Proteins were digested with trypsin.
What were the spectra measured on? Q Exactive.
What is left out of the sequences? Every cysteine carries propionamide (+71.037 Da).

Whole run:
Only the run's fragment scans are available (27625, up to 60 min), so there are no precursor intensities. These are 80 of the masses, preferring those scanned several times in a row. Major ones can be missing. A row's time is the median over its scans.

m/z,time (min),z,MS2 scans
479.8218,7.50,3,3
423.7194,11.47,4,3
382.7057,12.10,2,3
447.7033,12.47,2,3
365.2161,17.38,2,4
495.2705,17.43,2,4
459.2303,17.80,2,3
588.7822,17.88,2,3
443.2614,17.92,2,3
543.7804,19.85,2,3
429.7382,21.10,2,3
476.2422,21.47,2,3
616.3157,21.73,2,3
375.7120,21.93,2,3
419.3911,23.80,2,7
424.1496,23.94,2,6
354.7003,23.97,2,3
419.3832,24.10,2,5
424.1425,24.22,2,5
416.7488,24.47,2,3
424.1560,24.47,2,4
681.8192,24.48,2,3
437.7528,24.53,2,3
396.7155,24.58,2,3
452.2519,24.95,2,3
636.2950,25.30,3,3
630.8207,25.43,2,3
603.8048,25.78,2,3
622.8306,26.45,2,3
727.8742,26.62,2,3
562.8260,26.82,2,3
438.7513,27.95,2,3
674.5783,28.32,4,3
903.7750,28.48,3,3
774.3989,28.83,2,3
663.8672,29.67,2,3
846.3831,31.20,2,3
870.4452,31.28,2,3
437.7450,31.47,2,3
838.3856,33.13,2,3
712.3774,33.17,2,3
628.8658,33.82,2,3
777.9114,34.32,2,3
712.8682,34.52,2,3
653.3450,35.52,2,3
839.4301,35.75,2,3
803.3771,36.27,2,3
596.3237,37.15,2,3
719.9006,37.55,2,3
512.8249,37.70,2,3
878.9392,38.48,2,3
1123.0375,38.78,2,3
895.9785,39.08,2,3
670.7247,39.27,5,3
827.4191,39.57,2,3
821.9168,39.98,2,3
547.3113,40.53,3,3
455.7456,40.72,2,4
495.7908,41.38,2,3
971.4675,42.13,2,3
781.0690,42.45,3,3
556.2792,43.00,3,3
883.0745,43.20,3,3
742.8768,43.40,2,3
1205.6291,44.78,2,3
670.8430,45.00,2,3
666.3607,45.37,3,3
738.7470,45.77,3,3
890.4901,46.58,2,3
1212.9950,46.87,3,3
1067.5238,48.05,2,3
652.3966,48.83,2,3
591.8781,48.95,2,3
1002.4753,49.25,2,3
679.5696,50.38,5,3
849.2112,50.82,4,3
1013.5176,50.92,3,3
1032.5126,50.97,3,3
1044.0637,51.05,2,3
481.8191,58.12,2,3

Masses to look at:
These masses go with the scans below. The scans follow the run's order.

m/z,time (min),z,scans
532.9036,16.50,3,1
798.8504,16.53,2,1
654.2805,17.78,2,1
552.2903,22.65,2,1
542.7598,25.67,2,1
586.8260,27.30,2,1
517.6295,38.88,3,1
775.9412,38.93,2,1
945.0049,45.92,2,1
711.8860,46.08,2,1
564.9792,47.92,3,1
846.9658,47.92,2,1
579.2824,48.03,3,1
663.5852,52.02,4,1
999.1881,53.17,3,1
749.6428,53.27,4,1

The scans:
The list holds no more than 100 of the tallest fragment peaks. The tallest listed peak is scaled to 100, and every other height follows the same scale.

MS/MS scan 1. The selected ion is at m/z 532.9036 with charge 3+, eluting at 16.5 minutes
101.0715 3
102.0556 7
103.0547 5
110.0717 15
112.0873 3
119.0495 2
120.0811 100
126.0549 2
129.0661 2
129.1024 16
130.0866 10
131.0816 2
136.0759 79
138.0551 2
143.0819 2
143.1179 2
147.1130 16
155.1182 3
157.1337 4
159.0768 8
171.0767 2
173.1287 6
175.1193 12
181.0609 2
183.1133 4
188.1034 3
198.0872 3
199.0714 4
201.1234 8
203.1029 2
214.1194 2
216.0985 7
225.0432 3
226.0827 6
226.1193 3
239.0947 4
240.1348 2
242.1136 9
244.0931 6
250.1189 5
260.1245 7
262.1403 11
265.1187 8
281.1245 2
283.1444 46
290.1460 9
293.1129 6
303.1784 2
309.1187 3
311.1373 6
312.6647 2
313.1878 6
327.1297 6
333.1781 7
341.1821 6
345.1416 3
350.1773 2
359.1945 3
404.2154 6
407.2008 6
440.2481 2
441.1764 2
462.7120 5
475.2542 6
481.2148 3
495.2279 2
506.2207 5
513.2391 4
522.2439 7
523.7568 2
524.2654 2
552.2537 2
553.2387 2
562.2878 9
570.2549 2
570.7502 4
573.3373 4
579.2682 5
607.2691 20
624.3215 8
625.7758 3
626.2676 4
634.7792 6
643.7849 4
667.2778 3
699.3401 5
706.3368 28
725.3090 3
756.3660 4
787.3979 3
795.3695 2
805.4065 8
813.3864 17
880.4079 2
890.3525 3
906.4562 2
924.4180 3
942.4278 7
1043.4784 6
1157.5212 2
Marked peaks: 120.08 imm(F); 136.08 imm(Y); 283.14 a(2); 813.39 y(9); 129.10 y(1)-H2O; 147.11 y(1); 110.07 imm(H); 262.14 y(2); 130.09 y(1)-NH3; 562.29 y(6); 265.12 internal YE-CO; 159.08 internal SA; 942.43 y(10); 333.18 y(3); 216.10 internal NT; 102.06 imm(E); 522.24 y(11)(2+); 226.08 internal EN-H2O; 634.78 y(13)-H2O(2+); 311.14 b(2); 407.20 y(9)(2+); 327.13 internal ENT-H2O; 293.11 internal YE; 1043.48 y(11); 404.22 y(4); 244.09 internal EN; 475.25 y(5); 579.27 y(12)(2+); 699.34 y(7); 462.71 y(10)-H2O(2+); 756.37 y(8); 643.78 y(13)(2+); 513.24 y(11)-H2O(2+); 570.75 y(12)-NH3(2+); 924.42 y(10)-H2O; 725.31 y(14)(2+); 198.09 internal NT-H2O; 188.10 internal NT-CO; 345.14 internal ENT; 1157.52 y(12); 350.18 y(7)(2+); 795.37 y(9)-H2O; 214.12 internal AAA; 143.08 internal AA; 131.08 internal SA-CO; 570.25 y(12)-H2O(2+)
Interpretation: FYENTEGGHSAAADK
Confidence: 0.99

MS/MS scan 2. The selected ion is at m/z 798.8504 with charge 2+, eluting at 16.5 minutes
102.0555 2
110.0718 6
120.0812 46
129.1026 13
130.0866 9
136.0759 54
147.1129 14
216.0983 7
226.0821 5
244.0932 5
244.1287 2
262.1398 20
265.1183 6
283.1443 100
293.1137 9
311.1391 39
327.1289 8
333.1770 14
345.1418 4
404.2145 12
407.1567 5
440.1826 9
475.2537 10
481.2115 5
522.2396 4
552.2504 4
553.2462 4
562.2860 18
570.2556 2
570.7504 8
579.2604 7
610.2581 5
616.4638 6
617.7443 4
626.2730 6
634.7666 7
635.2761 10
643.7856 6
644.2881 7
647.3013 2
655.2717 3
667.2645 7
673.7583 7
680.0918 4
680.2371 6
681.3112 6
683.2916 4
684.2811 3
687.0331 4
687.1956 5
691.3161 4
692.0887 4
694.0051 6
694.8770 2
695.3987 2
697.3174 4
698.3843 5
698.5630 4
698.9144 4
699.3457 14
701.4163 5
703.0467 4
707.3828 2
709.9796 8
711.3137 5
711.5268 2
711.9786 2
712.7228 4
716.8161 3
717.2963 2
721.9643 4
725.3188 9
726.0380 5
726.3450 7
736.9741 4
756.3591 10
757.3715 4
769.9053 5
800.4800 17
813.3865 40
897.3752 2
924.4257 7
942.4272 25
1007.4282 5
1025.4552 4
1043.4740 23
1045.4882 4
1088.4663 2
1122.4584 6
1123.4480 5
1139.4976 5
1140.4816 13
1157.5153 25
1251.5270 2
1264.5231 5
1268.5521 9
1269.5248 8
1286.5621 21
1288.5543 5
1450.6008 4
Same neutral mass as scan 1, at another charge and at about the same time. Recurring here: that scan's y(9), y(10), y(11), y(11)(2+), y(12), y(12)(2+), y(13)(2+) and y(14)(2+).
Marked peaks: 283.14 a(2); 136.08 imm(Y); 120.08 imm(F); 813.39 y(9); 311.14 b(2); 942.43 y(10); 1157.52 y(12); 1043.47 y(11); 1286.56 y(13); 262.14 y(2); 562.29 y(6); 147.11 y(1); 333.18 y(3); 699.35 y(7); 1140.48 y(12)-NH3; 129.10 y(1)-H2O; 404.21 y(4); 756.36 y(8); 635.28 y(13)-NH3(2+); 475.25 y(5); 293.11 internal YE; 440.18 b(3); 130.09 y(1)-NH3; 725.32 y(14)(2+); 1268.55 y(13)-H2O; 570.75 y(12)-NH3(2+); 327.13 internal ENT-H2O; 1269.52 y(13)-NH3; 924.43 y(10)-H2O; 216.10 internal NT; 644.29 y(13)(2+) iso1; 579.26 y(12)(2+); 110.07 imm(H); 643.79 y(13)(2+); 1122.46 b(10); 265.12 internal YE-CO; 1139.50 y(12)-H2O; 244.09 internal EN; 407.16 internal YEN; 226.08 internal EN-H2O; 1264.52 b(12); 1025.46 y(11)-H2O; 345.14 internal ENT; 522.24 y(11)(2+); 1450.60 b(14); 655.27 b(5); 102.06 imm(E); 570.26 y(12)-H2O(2+); 244.13 y(2)-H2O
Interpretation: FYENTEGGHSAAADK
Confidence: 0.99

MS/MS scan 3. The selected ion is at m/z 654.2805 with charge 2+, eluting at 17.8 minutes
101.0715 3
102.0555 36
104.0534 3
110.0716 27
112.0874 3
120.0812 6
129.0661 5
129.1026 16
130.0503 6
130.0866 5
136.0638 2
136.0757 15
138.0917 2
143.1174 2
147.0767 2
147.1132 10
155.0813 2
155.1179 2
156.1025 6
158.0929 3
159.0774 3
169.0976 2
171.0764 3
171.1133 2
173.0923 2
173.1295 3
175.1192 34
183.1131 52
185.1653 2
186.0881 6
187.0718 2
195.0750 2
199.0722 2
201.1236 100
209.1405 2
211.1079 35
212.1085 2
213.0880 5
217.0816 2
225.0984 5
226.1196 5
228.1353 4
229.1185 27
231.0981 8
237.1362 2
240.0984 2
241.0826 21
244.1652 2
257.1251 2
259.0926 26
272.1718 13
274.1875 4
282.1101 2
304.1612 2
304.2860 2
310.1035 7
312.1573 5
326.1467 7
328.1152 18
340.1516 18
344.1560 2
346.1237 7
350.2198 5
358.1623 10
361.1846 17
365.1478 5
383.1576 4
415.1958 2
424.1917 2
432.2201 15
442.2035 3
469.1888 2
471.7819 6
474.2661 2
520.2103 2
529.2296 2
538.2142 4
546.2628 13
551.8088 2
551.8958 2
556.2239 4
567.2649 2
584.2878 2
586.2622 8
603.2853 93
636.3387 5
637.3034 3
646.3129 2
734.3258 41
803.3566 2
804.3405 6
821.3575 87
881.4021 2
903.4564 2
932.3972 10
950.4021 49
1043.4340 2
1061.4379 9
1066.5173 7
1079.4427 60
Marked peaks: 201.12 a(2); 603.29 y(6); 821.36 y(8); 1079.44 y(10); 950.40 y(9); 734.33 y(7); 102.06 a(1); 211.11 b(2)-H2O; 175.12 y(1); 229.12 b(2); 259.09 internal EE; 241.08 internal EE-H2O; 340.15 b(3)-H2O; 328.12 internal EES-H2O; 361.18 y(3); 432.22 y(4); 546.26 y(5); 932.40 y(9)-H2O; 358.16 b(3); 1061.44 y(10)-H2O; 586.26 y(6)-NH3; 231.10 internal EE-CO; 346.12 internal EES; 186.09 internal NA; 129.07 internal AG; 556.22 b(5)-H2O; 104.05 imm(M); 158.09 y(1)-NH3; 101.07 internal AG-CO; 112.09 imm(R-NH3); 159.08 internal GE-CO; 187.07 internal GE; 199.07 internal ES-H2O; 469.19 b(4)-H2O; 304.16 y(2); 415.20 y(4)-NH3; 344.16 y(3)-NH3; 217.08 internal ES
Interpretation: EVEESMGNAGER
Confidence: 0.99

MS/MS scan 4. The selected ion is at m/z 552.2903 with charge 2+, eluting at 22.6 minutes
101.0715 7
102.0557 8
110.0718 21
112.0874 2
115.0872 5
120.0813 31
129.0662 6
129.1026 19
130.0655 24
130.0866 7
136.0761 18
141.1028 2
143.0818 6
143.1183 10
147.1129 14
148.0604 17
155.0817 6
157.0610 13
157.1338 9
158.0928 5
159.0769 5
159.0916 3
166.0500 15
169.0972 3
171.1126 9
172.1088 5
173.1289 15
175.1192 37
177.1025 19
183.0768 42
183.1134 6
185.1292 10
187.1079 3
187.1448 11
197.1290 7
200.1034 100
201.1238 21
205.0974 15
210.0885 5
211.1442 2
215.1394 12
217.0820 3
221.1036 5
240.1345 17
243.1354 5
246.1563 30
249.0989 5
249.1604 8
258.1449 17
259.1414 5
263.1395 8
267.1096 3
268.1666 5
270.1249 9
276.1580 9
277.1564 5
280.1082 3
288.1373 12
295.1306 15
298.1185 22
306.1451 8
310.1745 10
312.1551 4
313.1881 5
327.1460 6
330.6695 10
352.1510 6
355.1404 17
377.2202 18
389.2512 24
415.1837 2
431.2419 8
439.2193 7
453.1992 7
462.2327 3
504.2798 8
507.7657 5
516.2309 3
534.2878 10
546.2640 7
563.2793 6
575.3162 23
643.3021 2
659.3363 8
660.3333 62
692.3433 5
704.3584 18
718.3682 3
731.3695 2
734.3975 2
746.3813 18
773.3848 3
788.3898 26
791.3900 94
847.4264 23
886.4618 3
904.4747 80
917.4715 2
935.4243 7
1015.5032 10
Marked peaks: 200.10 b(2); 791.39 y(7); 904.47 y(8); 183.08 b(2)-NH3; 175.12 y(1); 389.25 y(3); 575.32 y(5); 704.36 y(6); 1015.50 y(9)-NH3; 102.06 imm(E); 504.28 y(4); 101.07 imm(Q); 172.11 a(2); 158.09 y(1)-NH3; 259.14 y(2)-NH3; 313.19 b(3); 507.77 y(9)-H2O(2+); 886.46 y(8)-H2O; 773.38 y(7)-H2O; 112.09 imm(R-NH3)
Interpretation: AQISEADITR
Confidence: 0.99

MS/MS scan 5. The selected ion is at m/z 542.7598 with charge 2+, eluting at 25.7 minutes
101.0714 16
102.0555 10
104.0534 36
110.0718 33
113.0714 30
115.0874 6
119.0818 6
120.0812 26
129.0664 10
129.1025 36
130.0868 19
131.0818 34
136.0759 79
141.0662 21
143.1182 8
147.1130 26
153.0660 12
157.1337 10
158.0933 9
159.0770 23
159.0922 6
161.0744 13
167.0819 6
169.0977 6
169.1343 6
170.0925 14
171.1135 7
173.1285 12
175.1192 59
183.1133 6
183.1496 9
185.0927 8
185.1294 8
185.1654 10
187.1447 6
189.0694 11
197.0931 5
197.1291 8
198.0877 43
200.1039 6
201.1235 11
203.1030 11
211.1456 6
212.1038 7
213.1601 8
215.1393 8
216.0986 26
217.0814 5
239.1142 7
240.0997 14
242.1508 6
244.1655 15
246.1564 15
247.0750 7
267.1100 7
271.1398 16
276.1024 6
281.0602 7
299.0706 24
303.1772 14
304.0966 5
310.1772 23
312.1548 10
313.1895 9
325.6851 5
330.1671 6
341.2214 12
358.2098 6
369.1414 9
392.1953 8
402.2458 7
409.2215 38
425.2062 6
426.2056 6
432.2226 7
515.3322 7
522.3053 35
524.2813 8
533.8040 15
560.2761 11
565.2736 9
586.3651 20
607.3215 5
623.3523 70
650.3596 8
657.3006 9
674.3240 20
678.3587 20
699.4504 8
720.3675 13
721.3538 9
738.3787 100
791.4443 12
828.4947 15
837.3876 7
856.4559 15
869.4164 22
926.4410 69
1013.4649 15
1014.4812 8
Marked peaks: 738.38 y(6); 136.08 imm(Y); 623.35 y(5); 926.44 y(8); 175.12 y(1); 198.09 b(3)-H2O; 409.22 y(3); 104.05 imm(M); 522.31 y(4); 131.08 a(2); 216.10 b(3); 159.08 b(2); 869.42 y(7); 141.07 b(2)-H2O; 1013.46 y(9); 246.16 y(2); 303.18 y(5)-H2O(2+); 161.07 internal GM-CO; 720.37 y(6)-H2O; 189.07 internal GM; 312.15 internal DTL-H2O; 721.35 y(6)-NH3; 158.09 y(1)-NH3; 197.13 internal TL-H2O; 392.20 y(3)-NH3; 215.14 internal TL; 247.08 internal MD; 187.14 internal TL-CO; 426.21 y(7)-H2O(2+); 276.10 internal SGM; 330.17 internal DTL; 304.10 internal GMD; 217.08 internal DT
Interpretation: ASGMDTLYAR
Confidence: 0.99

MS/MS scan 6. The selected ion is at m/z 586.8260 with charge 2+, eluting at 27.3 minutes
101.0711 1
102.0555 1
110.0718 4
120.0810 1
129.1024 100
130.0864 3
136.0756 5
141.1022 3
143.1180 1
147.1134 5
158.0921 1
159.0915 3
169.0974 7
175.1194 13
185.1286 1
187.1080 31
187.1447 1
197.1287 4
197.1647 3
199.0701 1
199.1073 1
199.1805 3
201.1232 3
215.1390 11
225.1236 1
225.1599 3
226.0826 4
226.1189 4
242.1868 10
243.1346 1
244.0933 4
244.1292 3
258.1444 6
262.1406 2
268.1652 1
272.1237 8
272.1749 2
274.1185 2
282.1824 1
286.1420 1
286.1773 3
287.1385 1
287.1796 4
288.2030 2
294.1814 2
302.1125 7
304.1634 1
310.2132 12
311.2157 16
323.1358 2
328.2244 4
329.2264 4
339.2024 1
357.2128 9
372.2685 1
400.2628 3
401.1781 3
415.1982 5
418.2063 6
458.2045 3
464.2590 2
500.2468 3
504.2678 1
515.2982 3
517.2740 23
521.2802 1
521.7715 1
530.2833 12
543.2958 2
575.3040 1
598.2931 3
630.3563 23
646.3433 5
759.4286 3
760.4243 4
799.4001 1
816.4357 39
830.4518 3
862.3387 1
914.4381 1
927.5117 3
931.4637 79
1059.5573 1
Marked peaks: 931.46 y(7); 816.44 y(6); 517.27 y(4); 630.36 y(5); 175.12 y(1); 530.28 y(8)(2+); 242.19 b(2); 357.21 b(3); 302.11 internal DW; 418.21 y(3); 415.20 internal DWI; 244.09 internal NE; 226.08 internal NE-H2O; 225.16 b(2)-NH3; 401.18 y(3)-NH3; 244.13 internal KD; 515.30 a(4); 500.25 y(4)-NH3; 159.09 imm(W); 274.12 internal DW-CO; 543.30 b(4); 304.16 y(2); 914.44 y(7)-NH3; 339.20 b(3)-H2O; 158.09 y(1)-NH3; 287.14 y(2)-NH3; 1059.56 y(8); 521.28 y(8)-H2O(2+); 102.06 imm(E); 521.77 y(8)-NH3(2+); 799.40 y(6)-NH3
Interpretation: LKDWIVNER
Confidence: 0.99

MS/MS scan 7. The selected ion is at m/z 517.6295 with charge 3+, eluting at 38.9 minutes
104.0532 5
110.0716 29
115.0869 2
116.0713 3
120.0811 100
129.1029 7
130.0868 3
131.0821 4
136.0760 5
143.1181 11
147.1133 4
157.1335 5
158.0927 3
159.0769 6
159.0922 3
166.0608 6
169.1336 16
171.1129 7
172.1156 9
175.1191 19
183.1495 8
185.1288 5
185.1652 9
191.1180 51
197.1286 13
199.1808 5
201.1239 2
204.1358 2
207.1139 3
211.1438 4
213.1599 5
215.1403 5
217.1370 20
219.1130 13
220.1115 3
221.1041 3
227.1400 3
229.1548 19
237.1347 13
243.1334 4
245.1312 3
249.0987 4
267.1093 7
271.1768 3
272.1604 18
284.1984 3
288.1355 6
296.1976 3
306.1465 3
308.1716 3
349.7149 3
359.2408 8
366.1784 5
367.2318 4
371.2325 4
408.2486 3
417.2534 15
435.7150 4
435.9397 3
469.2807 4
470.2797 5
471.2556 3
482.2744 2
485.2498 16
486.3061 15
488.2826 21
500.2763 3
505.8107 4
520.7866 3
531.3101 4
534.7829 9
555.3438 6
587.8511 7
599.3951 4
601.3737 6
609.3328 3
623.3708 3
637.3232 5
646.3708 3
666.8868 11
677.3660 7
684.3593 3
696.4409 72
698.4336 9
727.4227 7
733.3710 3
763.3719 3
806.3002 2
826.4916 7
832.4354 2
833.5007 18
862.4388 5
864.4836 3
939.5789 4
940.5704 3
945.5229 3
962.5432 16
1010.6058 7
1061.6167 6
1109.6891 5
Marked peaks: 120.08 imm(F); 696.44 y(6); 191.12 a(2); 110.07 imm(H); 175.12 y(1); 833.50 y(7); 272.16 internal SAL; 962.54 y(8); 486.31 y(4); 417.25 y(7)(2+); 219.11 b(2); 197.13 internal TL-H2O; 666.89 y(12)(2+); 185.17 internal LV-CO; 183.15 internal PL-CO; 267.11 internal EH; 587.85 y(10)(2+); 1061.62 y(9); 288.14 b(3)-H2O; 159.08 internal SA; 185.13 internal AL; 157.13 internal AL-CO; 213.16 internal LV; 366.18 internal VEH; 215.14 internal TL; 531.31 y(9)(2+); 469.28 y(4)-NH3; 211.14 internal PL; 249.10 internal EH-H2O; 371.23 internal SALV; 131.08 internal SA-CO; 945.52 y(8)-NH3; 158.09 y(1)-NH3; 306.15 b(3); 623.37 y(11)(2+); 408.25 y(7)-H2O(2+); 284.20 internal ALV; 271.18 y(2)-NH3
Interpretation: AFSALVEHPLPTLR
Confidence: 0.99

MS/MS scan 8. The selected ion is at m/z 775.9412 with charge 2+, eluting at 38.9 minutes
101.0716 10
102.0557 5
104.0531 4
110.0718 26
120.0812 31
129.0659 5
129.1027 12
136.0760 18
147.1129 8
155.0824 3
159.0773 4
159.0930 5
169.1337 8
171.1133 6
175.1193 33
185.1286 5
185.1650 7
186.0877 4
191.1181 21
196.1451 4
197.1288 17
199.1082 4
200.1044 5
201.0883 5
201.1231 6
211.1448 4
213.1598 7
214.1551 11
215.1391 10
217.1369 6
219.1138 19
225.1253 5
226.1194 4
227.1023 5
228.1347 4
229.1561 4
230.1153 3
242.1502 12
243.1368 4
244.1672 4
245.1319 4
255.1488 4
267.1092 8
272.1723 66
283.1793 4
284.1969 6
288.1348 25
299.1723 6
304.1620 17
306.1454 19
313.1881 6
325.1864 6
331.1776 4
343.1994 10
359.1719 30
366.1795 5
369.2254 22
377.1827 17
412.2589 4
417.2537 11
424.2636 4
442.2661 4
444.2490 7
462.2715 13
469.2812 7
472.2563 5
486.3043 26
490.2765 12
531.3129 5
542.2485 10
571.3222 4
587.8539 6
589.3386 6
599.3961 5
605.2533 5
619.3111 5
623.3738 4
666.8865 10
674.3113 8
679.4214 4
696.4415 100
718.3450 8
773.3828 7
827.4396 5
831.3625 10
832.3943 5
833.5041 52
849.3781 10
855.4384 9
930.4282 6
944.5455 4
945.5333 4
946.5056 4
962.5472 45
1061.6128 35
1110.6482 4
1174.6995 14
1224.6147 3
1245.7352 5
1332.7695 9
The same neutral mass as scan 7, in a different charge state and at about the same time. The peaks in common include scan 7's y(7), y(7)(2+), y(8), y(9), y(9)(2+), y(10)(2+), y(11)(2+) and y(12)(2+).
Marked peaks: 696.44 y(6); 833.50 y(7); 962.55 y(8); 1061.61 y(9); 175.12 y(1); 120.08 imm(F); 359.17 b(4)-H2O; 110.07 imm(H); 486.30 y(4); 288.13 b(3)-H2O; 191.12 a(2); 219.11 b(2); 306.15 b(3); 377.18 b(4); 197.13 internal TL-H2O; 1174.70 y(10); 417.25 y(7)(2+); 666.89 y(12)(2+); 215.14 internal TL; 855.44 b(8); 1332.77 y(12); 267.11 internal EH; 185.17 internal LV-CO; 213.16 internal LV; 469.28 y(4)-NH3; 171.11 internal PT-CO; 589.34 b(6); 284.20 internal ALV; 587.85 y(10)(2+); 185.13 internal AL; 827.44 a(8); 1245.74 y(11); 599.40 y(5); 366.18 internal VEH; 102.06 imm(E); 531.31 y(9)(2+); 472.26 b(5)-H2O; 679.42 y(6)-NH3; 623.37 y(11)(2+); 944.55 y(8)-H2O; 571.32 b(6)-H2O; 199.11 internal PT; 159.08 internal SA; 211.14 internal PL
Interpretation: AFSALVEHPLPTLR
Confidence: 0.99

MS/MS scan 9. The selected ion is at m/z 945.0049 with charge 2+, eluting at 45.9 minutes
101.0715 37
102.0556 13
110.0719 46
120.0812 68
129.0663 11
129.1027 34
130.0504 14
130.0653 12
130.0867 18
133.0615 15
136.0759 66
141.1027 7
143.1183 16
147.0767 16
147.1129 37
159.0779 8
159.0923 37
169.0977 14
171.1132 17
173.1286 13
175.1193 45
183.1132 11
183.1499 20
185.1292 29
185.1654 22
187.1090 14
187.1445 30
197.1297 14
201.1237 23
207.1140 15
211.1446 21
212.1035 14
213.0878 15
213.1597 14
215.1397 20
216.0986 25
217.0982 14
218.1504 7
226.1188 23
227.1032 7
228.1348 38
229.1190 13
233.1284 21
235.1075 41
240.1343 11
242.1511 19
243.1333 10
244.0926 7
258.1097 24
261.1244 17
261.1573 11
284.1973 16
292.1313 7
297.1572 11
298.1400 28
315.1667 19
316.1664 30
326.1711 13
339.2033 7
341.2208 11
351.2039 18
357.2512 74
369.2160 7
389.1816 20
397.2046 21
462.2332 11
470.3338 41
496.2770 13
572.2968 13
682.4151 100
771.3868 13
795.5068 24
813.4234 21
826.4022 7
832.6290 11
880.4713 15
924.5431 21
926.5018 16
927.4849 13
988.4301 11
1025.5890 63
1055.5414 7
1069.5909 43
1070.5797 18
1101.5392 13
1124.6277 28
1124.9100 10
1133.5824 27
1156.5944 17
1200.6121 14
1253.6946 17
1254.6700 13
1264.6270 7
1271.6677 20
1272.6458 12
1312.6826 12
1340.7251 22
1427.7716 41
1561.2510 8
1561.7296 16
Marked peaks: 682.42 y(6); 357.25 y(3); 120.08 imm(F); 1025.59 y(9); 470.33 y(4); 235.11 b(2); 1427.77 y(13); 147.11 y(1); 101.07 imm(Q); 129.10 y(1)-H2O; 316.17 b(3)-H2O; 795.51 y(7); 1340.73 y(12); 924.54 y(8); 315.17 internal SVQ; 130.09 y(1)-NH3; 1253.69 y(11); 207.11 a(2); 217.10 b(2)-H2O; 326.17 internal LPD; 102.06 imm(E); 462.23 b(4); 297.16 internal SVQ-H2O
Interpretation: FSVQSSEVTELPDLPLK
Confidence: 0.99

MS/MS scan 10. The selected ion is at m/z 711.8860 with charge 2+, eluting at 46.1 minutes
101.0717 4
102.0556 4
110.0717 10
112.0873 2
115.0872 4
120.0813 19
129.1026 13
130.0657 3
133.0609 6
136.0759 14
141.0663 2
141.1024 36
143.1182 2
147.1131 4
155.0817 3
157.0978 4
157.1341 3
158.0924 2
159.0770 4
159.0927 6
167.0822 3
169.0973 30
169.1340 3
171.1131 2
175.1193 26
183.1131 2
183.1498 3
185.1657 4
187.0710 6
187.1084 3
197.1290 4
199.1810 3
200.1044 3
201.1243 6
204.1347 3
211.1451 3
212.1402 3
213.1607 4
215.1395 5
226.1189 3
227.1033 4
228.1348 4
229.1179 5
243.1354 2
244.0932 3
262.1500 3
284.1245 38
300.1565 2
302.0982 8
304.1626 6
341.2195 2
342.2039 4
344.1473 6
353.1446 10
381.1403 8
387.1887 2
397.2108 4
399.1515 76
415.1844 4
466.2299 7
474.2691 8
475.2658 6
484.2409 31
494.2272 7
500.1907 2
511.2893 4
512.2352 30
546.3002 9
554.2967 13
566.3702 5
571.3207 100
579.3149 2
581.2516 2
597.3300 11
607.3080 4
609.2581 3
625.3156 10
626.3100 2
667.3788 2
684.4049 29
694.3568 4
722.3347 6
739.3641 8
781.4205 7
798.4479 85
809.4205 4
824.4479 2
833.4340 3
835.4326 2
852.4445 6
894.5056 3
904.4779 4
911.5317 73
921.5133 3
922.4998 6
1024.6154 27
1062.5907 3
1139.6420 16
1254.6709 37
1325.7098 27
Marked peaks: 571.32 y(5); 798.45 y(7); 399.15 b(4); 911.53 y(8); 284.12 b(3); 1254.67 y(11); 141.10 a(2); 484.24 a(5); 169.10 b(2); 512.24 b(5); 684.40 y(6); 1024.62 y(9); 1325.71 y(12); 175.12 y(1); 1139.64 y(10); 554.30 y(5)-NH3; 625.32 b(6); 474.27 y(4); 381.14 b(4)-H2O; 739.36 b(7); 302.10 internal ADD; 494.23 b(5)-H2O; 781.42 y(7)-NH3; 852.44 b(8); 344.15 internal DDL; 187.07 internal AD; 722.33 b(7)-NH3; 201.12 internal DL-CO; 304.16 y(2); 229.12 internal DL; 215.14 internal LE-CO; 159.08 internal AD-CO; 342.20 internal DLL; 415.18 internal ADDL; 397.21 internal PGLE; 102.06 imm(E); 607.31 b(6)-H2O; 228.13 internal LN; 211.15 internal LP; 155.08 internal PG; 894.51 y(8)-NH3; 183.15 internal LP-CO; 300.16 internal GLE; 143.12 internal GL-CO; 171.11 internal GL; 158.09 y(1)-NH3; 341.22 internal LLN; 112.09 imm(R-NH3); 243.14 internal LE; 667.38 y(6)-NH3; 824.45 a(8)
Interpretation: PADDLLNLPGLER
Confidence: 0.99

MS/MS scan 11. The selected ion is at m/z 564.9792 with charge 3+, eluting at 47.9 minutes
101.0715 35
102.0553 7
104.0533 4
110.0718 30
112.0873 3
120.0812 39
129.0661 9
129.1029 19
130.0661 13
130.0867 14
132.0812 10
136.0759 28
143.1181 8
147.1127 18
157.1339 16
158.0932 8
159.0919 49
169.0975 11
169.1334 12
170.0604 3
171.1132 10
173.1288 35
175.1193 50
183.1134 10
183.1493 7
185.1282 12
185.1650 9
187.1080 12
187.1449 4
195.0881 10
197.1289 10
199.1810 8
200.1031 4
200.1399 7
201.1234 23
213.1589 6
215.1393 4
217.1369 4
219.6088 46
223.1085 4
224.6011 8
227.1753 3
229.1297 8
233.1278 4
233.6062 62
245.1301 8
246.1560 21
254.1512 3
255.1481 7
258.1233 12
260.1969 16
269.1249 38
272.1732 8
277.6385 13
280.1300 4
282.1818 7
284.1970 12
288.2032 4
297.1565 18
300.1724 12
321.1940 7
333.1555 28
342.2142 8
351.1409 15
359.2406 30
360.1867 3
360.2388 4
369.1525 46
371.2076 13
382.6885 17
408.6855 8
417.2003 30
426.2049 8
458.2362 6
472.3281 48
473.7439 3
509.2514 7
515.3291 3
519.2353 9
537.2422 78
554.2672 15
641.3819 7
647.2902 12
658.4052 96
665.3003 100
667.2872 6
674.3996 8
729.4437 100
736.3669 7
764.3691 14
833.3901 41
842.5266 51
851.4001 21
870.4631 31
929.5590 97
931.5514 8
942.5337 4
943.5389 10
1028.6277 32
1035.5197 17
Marked peaks: 729.44 y(6); 665.30 b(7); 929.56 y(8); 658.41 y(5); 537.24 b(6); 233.61 b(5)(2+); 842.53 y(7); 175.12 y(1); 159.09 imm(W); 472.33 y(4); 369.15 b(4); 833.39 b(9)-H2O; 269.12 b(6)(2+); 101.07 imm(Q); 173.13 internal SL-CO; 1028.63 y(9); 417.20 b(9)-H2O(2+); 359.24 y(3); 110.07 imm(H); 333.16 b(7)(2+); 201.12 internal SL; 246.16 y(2); 851.40 b(9); 297.16 internal PAQ; 382.69 b(8)(2+); 1035.52 b(11); 157.13 internal LA-CO; 351.14 b(4)-H2O; 764.37 b(8); 371.21 internal LAW; 647.29 b(7)-H2O; 300.17 internal WL; 185.13 internal LA; 187.11 internal VS; 258.12 internal AW; 169.10 internal PA; 183.11 internal SL-H2O; 195.09 b(2); 519.24 b(6)-H2O; 158.09 y(1)-NH3; 224.60 b(5)-H2O(2+); 229.13 y(2)-NH3; 199.18 internal LI-CO; 426.20 b(9)(2+); 342.21 y(3)-NH3; 321.19 y(5)-NH3(2+); 641.38 y(5)-NH3; 509.25 a(6); 200.10 internal AQ; 227.18 internal LI; 112.09 imm(R-NH3); 473.74 b(10)-H2O(2+)
Interpretation: HGSSPAQVSLAWLIAR
Confidence: 0.99

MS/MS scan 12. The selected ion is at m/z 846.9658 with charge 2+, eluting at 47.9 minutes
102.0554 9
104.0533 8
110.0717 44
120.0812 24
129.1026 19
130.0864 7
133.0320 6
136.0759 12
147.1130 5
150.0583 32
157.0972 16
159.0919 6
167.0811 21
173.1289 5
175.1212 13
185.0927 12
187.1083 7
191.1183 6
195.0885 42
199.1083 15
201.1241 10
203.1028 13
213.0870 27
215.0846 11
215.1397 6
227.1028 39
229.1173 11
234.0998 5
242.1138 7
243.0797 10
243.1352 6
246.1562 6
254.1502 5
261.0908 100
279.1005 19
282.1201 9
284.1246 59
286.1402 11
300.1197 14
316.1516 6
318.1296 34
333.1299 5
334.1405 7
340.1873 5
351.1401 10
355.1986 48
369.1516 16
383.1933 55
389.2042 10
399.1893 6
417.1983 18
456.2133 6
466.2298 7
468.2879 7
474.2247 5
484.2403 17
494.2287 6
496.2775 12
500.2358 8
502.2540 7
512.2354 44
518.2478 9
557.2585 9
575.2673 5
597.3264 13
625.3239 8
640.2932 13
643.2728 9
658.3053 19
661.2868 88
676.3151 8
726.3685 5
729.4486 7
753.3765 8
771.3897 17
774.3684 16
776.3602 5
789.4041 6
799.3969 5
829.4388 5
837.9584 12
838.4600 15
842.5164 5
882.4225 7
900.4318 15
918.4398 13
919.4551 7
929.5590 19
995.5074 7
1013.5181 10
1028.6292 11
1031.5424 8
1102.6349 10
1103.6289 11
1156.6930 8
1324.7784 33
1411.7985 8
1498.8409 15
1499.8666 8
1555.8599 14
The same neutral mass as scan 11, at another charge and at about the same time. Shared peaks include that scan's b(2), b(4), y(1), y(2), y(6), y(7), y(8) and y(9).
Marked peaks: 110.07 imm(H); 195.09 b(2); 1324.78 y(12); 929.56 y(8); 417.20 b(9)-H2O(2+); 369.15 b(4); 838.46 p-NH3(2+); 1498.84 y(14); 1555.86 y(15); 175.12 y(1); 837.96 p-H2O(2+); 1028.63 y(9); 351.14 b(4)-H2O; 282.12 b(3); 1156.69 y(10); 1411.80 y(13); 729.45 y(6); 246.16 y(2); 159.09 imm(W); 842.52 y(7)
Interpretation: HGSSPAQVSLAWLIAR
Confidence: 0.99

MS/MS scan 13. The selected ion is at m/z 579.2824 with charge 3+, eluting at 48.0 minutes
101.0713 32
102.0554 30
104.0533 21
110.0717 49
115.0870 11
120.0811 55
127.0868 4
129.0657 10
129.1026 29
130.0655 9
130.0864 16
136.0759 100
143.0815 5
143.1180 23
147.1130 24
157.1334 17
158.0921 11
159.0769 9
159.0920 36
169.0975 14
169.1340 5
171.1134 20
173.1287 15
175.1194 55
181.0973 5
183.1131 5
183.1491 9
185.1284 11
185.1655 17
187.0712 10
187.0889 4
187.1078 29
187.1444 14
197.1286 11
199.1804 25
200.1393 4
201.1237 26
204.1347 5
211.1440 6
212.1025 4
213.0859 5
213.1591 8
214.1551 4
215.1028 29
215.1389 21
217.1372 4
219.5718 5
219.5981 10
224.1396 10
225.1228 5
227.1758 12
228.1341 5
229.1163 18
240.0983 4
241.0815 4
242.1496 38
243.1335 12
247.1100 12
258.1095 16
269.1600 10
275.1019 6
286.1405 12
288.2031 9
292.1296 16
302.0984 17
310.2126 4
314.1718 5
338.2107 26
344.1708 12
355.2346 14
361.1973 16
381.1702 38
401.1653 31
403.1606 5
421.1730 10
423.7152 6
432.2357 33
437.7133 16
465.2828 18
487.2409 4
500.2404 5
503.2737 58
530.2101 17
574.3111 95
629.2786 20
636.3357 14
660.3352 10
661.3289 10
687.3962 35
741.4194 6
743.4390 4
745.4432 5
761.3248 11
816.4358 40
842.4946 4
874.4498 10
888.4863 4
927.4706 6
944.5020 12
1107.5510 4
Marked peaks: 136.08 imm(Y); 574.31 y(5); 503.27 y(4); 175.12 y(1); 816.44 y(7); 159.09 imm(W); 687.40 y(6); 432.24 y(3); 101.07 imm(Q); 401.17 b(4); 102.06 imm(E); 215.10 b(2); 187.11 a(2); 629.28 b(6); 302.10 internal DAD; 361.20 y(2); 286.14 b(3); 344.17 y(2)-NH3; 944.50 y(8); 158.09 y(1)-NH3; 421.17 internal EYQ; 927.47 y(8)-NH3; 500.24 b(5); 314.17 internal ELA; 403.16 internal EYQ-H2O; 1107.55 y(9)
Interpretation: VDADVEYQELAAAWR
Confidence: 0.99

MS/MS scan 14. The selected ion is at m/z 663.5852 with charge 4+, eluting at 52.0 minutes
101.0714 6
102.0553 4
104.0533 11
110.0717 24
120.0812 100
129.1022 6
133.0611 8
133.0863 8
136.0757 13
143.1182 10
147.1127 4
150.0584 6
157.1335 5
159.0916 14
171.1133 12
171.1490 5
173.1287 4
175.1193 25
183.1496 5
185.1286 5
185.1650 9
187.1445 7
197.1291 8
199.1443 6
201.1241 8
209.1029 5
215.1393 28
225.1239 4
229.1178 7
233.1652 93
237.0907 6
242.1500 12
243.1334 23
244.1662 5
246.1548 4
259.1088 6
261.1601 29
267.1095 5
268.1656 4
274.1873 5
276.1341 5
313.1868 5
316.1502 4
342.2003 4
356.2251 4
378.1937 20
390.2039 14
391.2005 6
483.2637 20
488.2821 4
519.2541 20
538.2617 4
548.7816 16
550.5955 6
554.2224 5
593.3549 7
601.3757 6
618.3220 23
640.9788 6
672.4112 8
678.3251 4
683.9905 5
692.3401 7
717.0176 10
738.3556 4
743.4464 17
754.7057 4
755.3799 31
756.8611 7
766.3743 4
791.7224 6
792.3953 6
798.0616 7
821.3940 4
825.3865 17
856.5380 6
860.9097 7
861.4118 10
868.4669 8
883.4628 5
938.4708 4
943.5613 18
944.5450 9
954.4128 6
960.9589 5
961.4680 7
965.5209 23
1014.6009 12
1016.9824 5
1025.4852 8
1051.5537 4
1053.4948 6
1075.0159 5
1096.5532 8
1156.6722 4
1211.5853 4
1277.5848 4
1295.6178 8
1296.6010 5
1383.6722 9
Marked peaks: 120.08 imm(F); 233.17 a(2); 755.38 y(6); 261.16 b(2); 215.14 internal IE-CO; 175.12 y(1); 110.07 imm(H); 618.32 y(5); 965.52 y(8); 243.13 internal IE; 519.25 y(4); 483.26 y(8)(2+); 378.19 y(6)(2+); 825.39 y(14)(2+); 548.78 y(9)(2+); 390.20 b(3); 104.05 imm(M); 861.41 y(15)(2+) iso1; 717.02 y(19)(3+); 1383.67 y(12); 1025.49 y(18)(2+); 201.12 internal SL; 1096.55 y(9); 868.47 y(7); 961.47 y(17)(2+) iso1; 229.12 internal VE; 860.91 y(15)(2+); 756.86 y(13)(2+); 692.34 y(12)(2+); 640.98 y(17)(3+); 550.60 y(14)(3+); 391.20 y(3); 101.07 imm(Q); 1075.02 y(19)(2+); 960.96 y(17)(2+); 683.99 y(18)(3+); 267.11 internal HE; 157.13 internal LA-CO; 185.13 internal LA; 209.10 internal AH; 1016.98 y(18)-NH3(2+); 316.15 internal VES; 1211.59 y(10); 225.12 internal IE-H2O; 754.71 y(20)(3+); 102.06 imm(E); 173.13 internal SL-CO; 342.20 internal ELV; 738.36 y(6)-NH3
Interpretation: FIELVESLAHETADMPLHVQTDR
Confidence: 0.99
Another precursor seems to contribute: GIAAASLAAILEAR (2+), giving 171.11 b(2); 242.15 b(3); 246.15 y(2); 313.19 b(4); 488.28 y(4); 743.45 y(7); 943.56 y(9); 1014.60 y(10); 1156.67 y(12)

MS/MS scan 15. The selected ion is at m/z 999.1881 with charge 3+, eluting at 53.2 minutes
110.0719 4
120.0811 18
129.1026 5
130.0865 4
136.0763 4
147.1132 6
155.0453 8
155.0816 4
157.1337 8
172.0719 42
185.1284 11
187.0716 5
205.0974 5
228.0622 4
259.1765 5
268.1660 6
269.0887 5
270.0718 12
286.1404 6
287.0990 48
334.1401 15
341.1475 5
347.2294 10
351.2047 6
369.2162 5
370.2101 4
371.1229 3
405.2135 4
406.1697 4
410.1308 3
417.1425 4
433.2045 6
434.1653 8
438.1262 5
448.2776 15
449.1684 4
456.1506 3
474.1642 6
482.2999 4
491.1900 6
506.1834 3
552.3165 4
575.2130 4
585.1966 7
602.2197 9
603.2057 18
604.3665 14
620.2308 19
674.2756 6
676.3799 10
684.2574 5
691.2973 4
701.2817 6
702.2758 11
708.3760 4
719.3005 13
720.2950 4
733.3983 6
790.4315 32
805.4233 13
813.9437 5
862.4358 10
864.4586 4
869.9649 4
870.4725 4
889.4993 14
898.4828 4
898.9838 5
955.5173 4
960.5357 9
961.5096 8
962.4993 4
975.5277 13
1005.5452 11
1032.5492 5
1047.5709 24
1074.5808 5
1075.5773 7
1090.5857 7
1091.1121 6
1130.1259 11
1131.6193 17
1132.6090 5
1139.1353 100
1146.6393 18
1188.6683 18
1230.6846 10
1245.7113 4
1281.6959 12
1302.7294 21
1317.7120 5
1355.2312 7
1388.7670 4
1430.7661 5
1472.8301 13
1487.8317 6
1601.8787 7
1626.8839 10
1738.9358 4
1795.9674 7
Marked peaks: 1139.14 y(24)(2+); 287.10 b(3); 172.07 b(2); 790.43 y(8); 1047.57 y(11); 1302.73 y(14); 620.23 b(6); 1146.64 y(12); 1188.67 y(25)(2+); 120.08 imm(F); 603.21 b(6)-NH3; 448.28 y(4); 334.14 internal FGE; 604.37 y(6); 889.50 y(9); 719.30 b(7); 1472.83 y(16); 1281.70 y(27)(2+); 270.07 b(3)-NH3; 1130.13 y(24)-H2O(2+); 702.28 b(7)-NH3; 1005.55 y(21)(2+); 347.23 y(3); 960.54 y(10); 602.22 b(6)-H2O; 434.17 b(4); 155.05 b(2)-NH3; 1601.88 y(17); 1355.23 y(28)(2+); 1795.97 y(19); 474.16 b(5)-NH3; 491.19 b(5); 268.17 internal PGI; 286.14 internal GEV; 147.11 y(1); 269.09 b(3)-H2O; 129.10 y(1)-H2O; 205.10 internal FG; 187.07 internal GE; 898.98 y(19)(2+) iso1; 369.22 internal PGIT; 870.47 y(18)(2+) iso1; 482.30 internal PGITL; 406.17 a(4); 110.07 imm(H); 449.17 internal DFGE; 1738.94 y(18); 417.14 b(4)-NH3; 869.96 y(18)(2+); 898.48 y(19)(2+); 1245.71 y(13); 155.08 internal PG; 130.09 y(1)-NH3
Interpretation: NGDFGEVPGITLGHEGIGVVSAVGEGVTSLK
Confidence: 0.99

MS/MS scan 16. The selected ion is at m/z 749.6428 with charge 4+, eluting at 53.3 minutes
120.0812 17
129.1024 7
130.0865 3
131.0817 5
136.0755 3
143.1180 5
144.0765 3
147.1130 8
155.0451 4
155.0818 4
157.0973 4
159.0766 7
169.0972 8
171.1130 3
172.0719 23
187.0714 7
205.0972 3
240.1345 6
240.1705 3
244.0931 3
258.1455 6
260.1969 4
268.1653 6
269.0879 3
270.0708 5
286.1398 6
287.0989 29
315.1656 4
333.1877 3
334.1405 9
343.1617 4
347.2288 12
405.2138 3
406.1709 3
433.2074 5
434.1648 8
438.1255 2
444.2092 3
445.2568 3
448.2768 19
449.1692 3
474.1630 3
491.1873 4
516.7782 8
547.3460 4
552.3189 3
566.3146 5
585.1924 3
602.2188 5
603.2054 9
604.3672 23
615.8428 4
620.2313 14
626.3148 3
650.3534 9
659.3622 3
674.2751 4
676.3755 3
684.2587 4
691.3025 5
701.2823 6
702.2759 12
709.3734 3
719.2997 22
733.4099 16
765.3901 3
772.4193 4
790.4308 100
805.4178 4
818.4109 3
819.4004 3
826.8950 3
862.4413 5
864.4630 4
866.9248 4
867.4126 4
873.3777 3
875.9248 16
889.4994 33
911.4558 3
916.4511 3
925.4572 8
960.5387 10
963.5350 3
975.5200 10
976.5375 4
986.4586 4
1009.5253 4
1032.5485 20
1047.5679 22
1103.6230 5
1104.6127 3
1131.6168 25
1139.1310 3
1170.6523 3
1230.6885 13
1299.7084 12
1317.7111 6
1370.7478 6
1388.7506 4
Same neutral mass as scan 15, at another charge and at about the same time. Recurring here: scan 15's y(3), y(4), y(6), y(8), y(9), y(10), y(11) and y(24)(2+).
Marked peaks: 790.43 y(8); 889.50 y(9); 287.10 b(3); 172.07 b(2); 604.37 y(6); 719.30 b(7); 1047.57 y(11); 448.28 y(4); 120.08 imm(F); 733.41 y(7); 875.92 b(18)(2+); 620.23 b(6); 702.28 b(7)-NH3; 347.23 y(3); 960.54 y(10); 603.21 b(6)-NH3; 334.14 internal FGE; 925.46 b(19)(2+); 147.11 y(1); 434.16 b(4); 159.08 internal SA; 187.07 internal GE; 129.10 y(1)-H2O; 240.13 internal VSA-H2O; 258.15 internal VSA; 268.17 internal PGI; 286.14 internal GEV; 433.21 internal FGEV; 270.07 b(3)-NH3; 143.12 internal GI-CO; 602.22 b(6)-H2O; 131.08 internal SA-CO; 691.30 a(7); 157.10 internal GV; 867.41 b(18)-NH3(2+); 260.20 y(2); 772.42 y(8)-H2O; 315.17 internal SAVG; 866.92 b(18)-H2O(2+); 547.35 y(5); 155.08 internal PG; 155.05 b(2)-NH3; 986.46 b(10); 343.16 internal VGEG; 491.19 b(5); 1139.13 y(24)(2+); 406.17 a(4); 244.09 internal GEG; 130.09 y(1)-NH3; 171.11 internal GI; 445.26 y(9)(2+); 269.09 b(3)-H2O; 144.08 a(2); 474.16 b(5)-NH3; 205.10 internal FG; 916.45 b(19)-H2O(2+); 873.38 b(9); 449.17 internal DFGE
Interpretation: NGDFGEVPGITLGHEGIGVVSAVGEGVTSLK
Confidence: 0.99

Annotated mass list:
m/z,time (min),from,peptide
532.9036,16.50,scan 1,FYENTEGGHSAAADK
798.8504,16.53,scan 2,FYENTEGGHSAAADK
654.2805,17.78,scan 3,EVEESMGNAGER
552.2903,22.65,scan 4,AQISEADITR
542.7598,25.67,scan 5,ASGMDTLYAR
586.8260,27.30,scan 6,LKDWIVNER
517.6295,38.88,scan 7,AFSALVEHPLPTLR
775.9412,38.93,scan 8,AFSALVEHPLPTLR
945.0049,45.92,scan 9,FSVQSSEVTELPDLPLK
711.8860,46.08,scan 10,PADDLLNLPGLER
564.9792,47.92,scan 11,HGSSPAQVSLAWLIAR
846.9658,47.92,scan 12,HGSSPAQVSLAWLIAR
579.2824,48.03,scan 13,VDADVEYQELAAAWR
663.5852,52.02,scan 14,FIELVESLAHETADMPLHVQTDR
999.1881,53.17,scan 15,NGDFGEVPGITLGHEGIGVVSAVGEGVTSLK
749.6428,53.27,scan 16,NGDFGEVPGITLGHEGIGVVSAVGEGVTSLK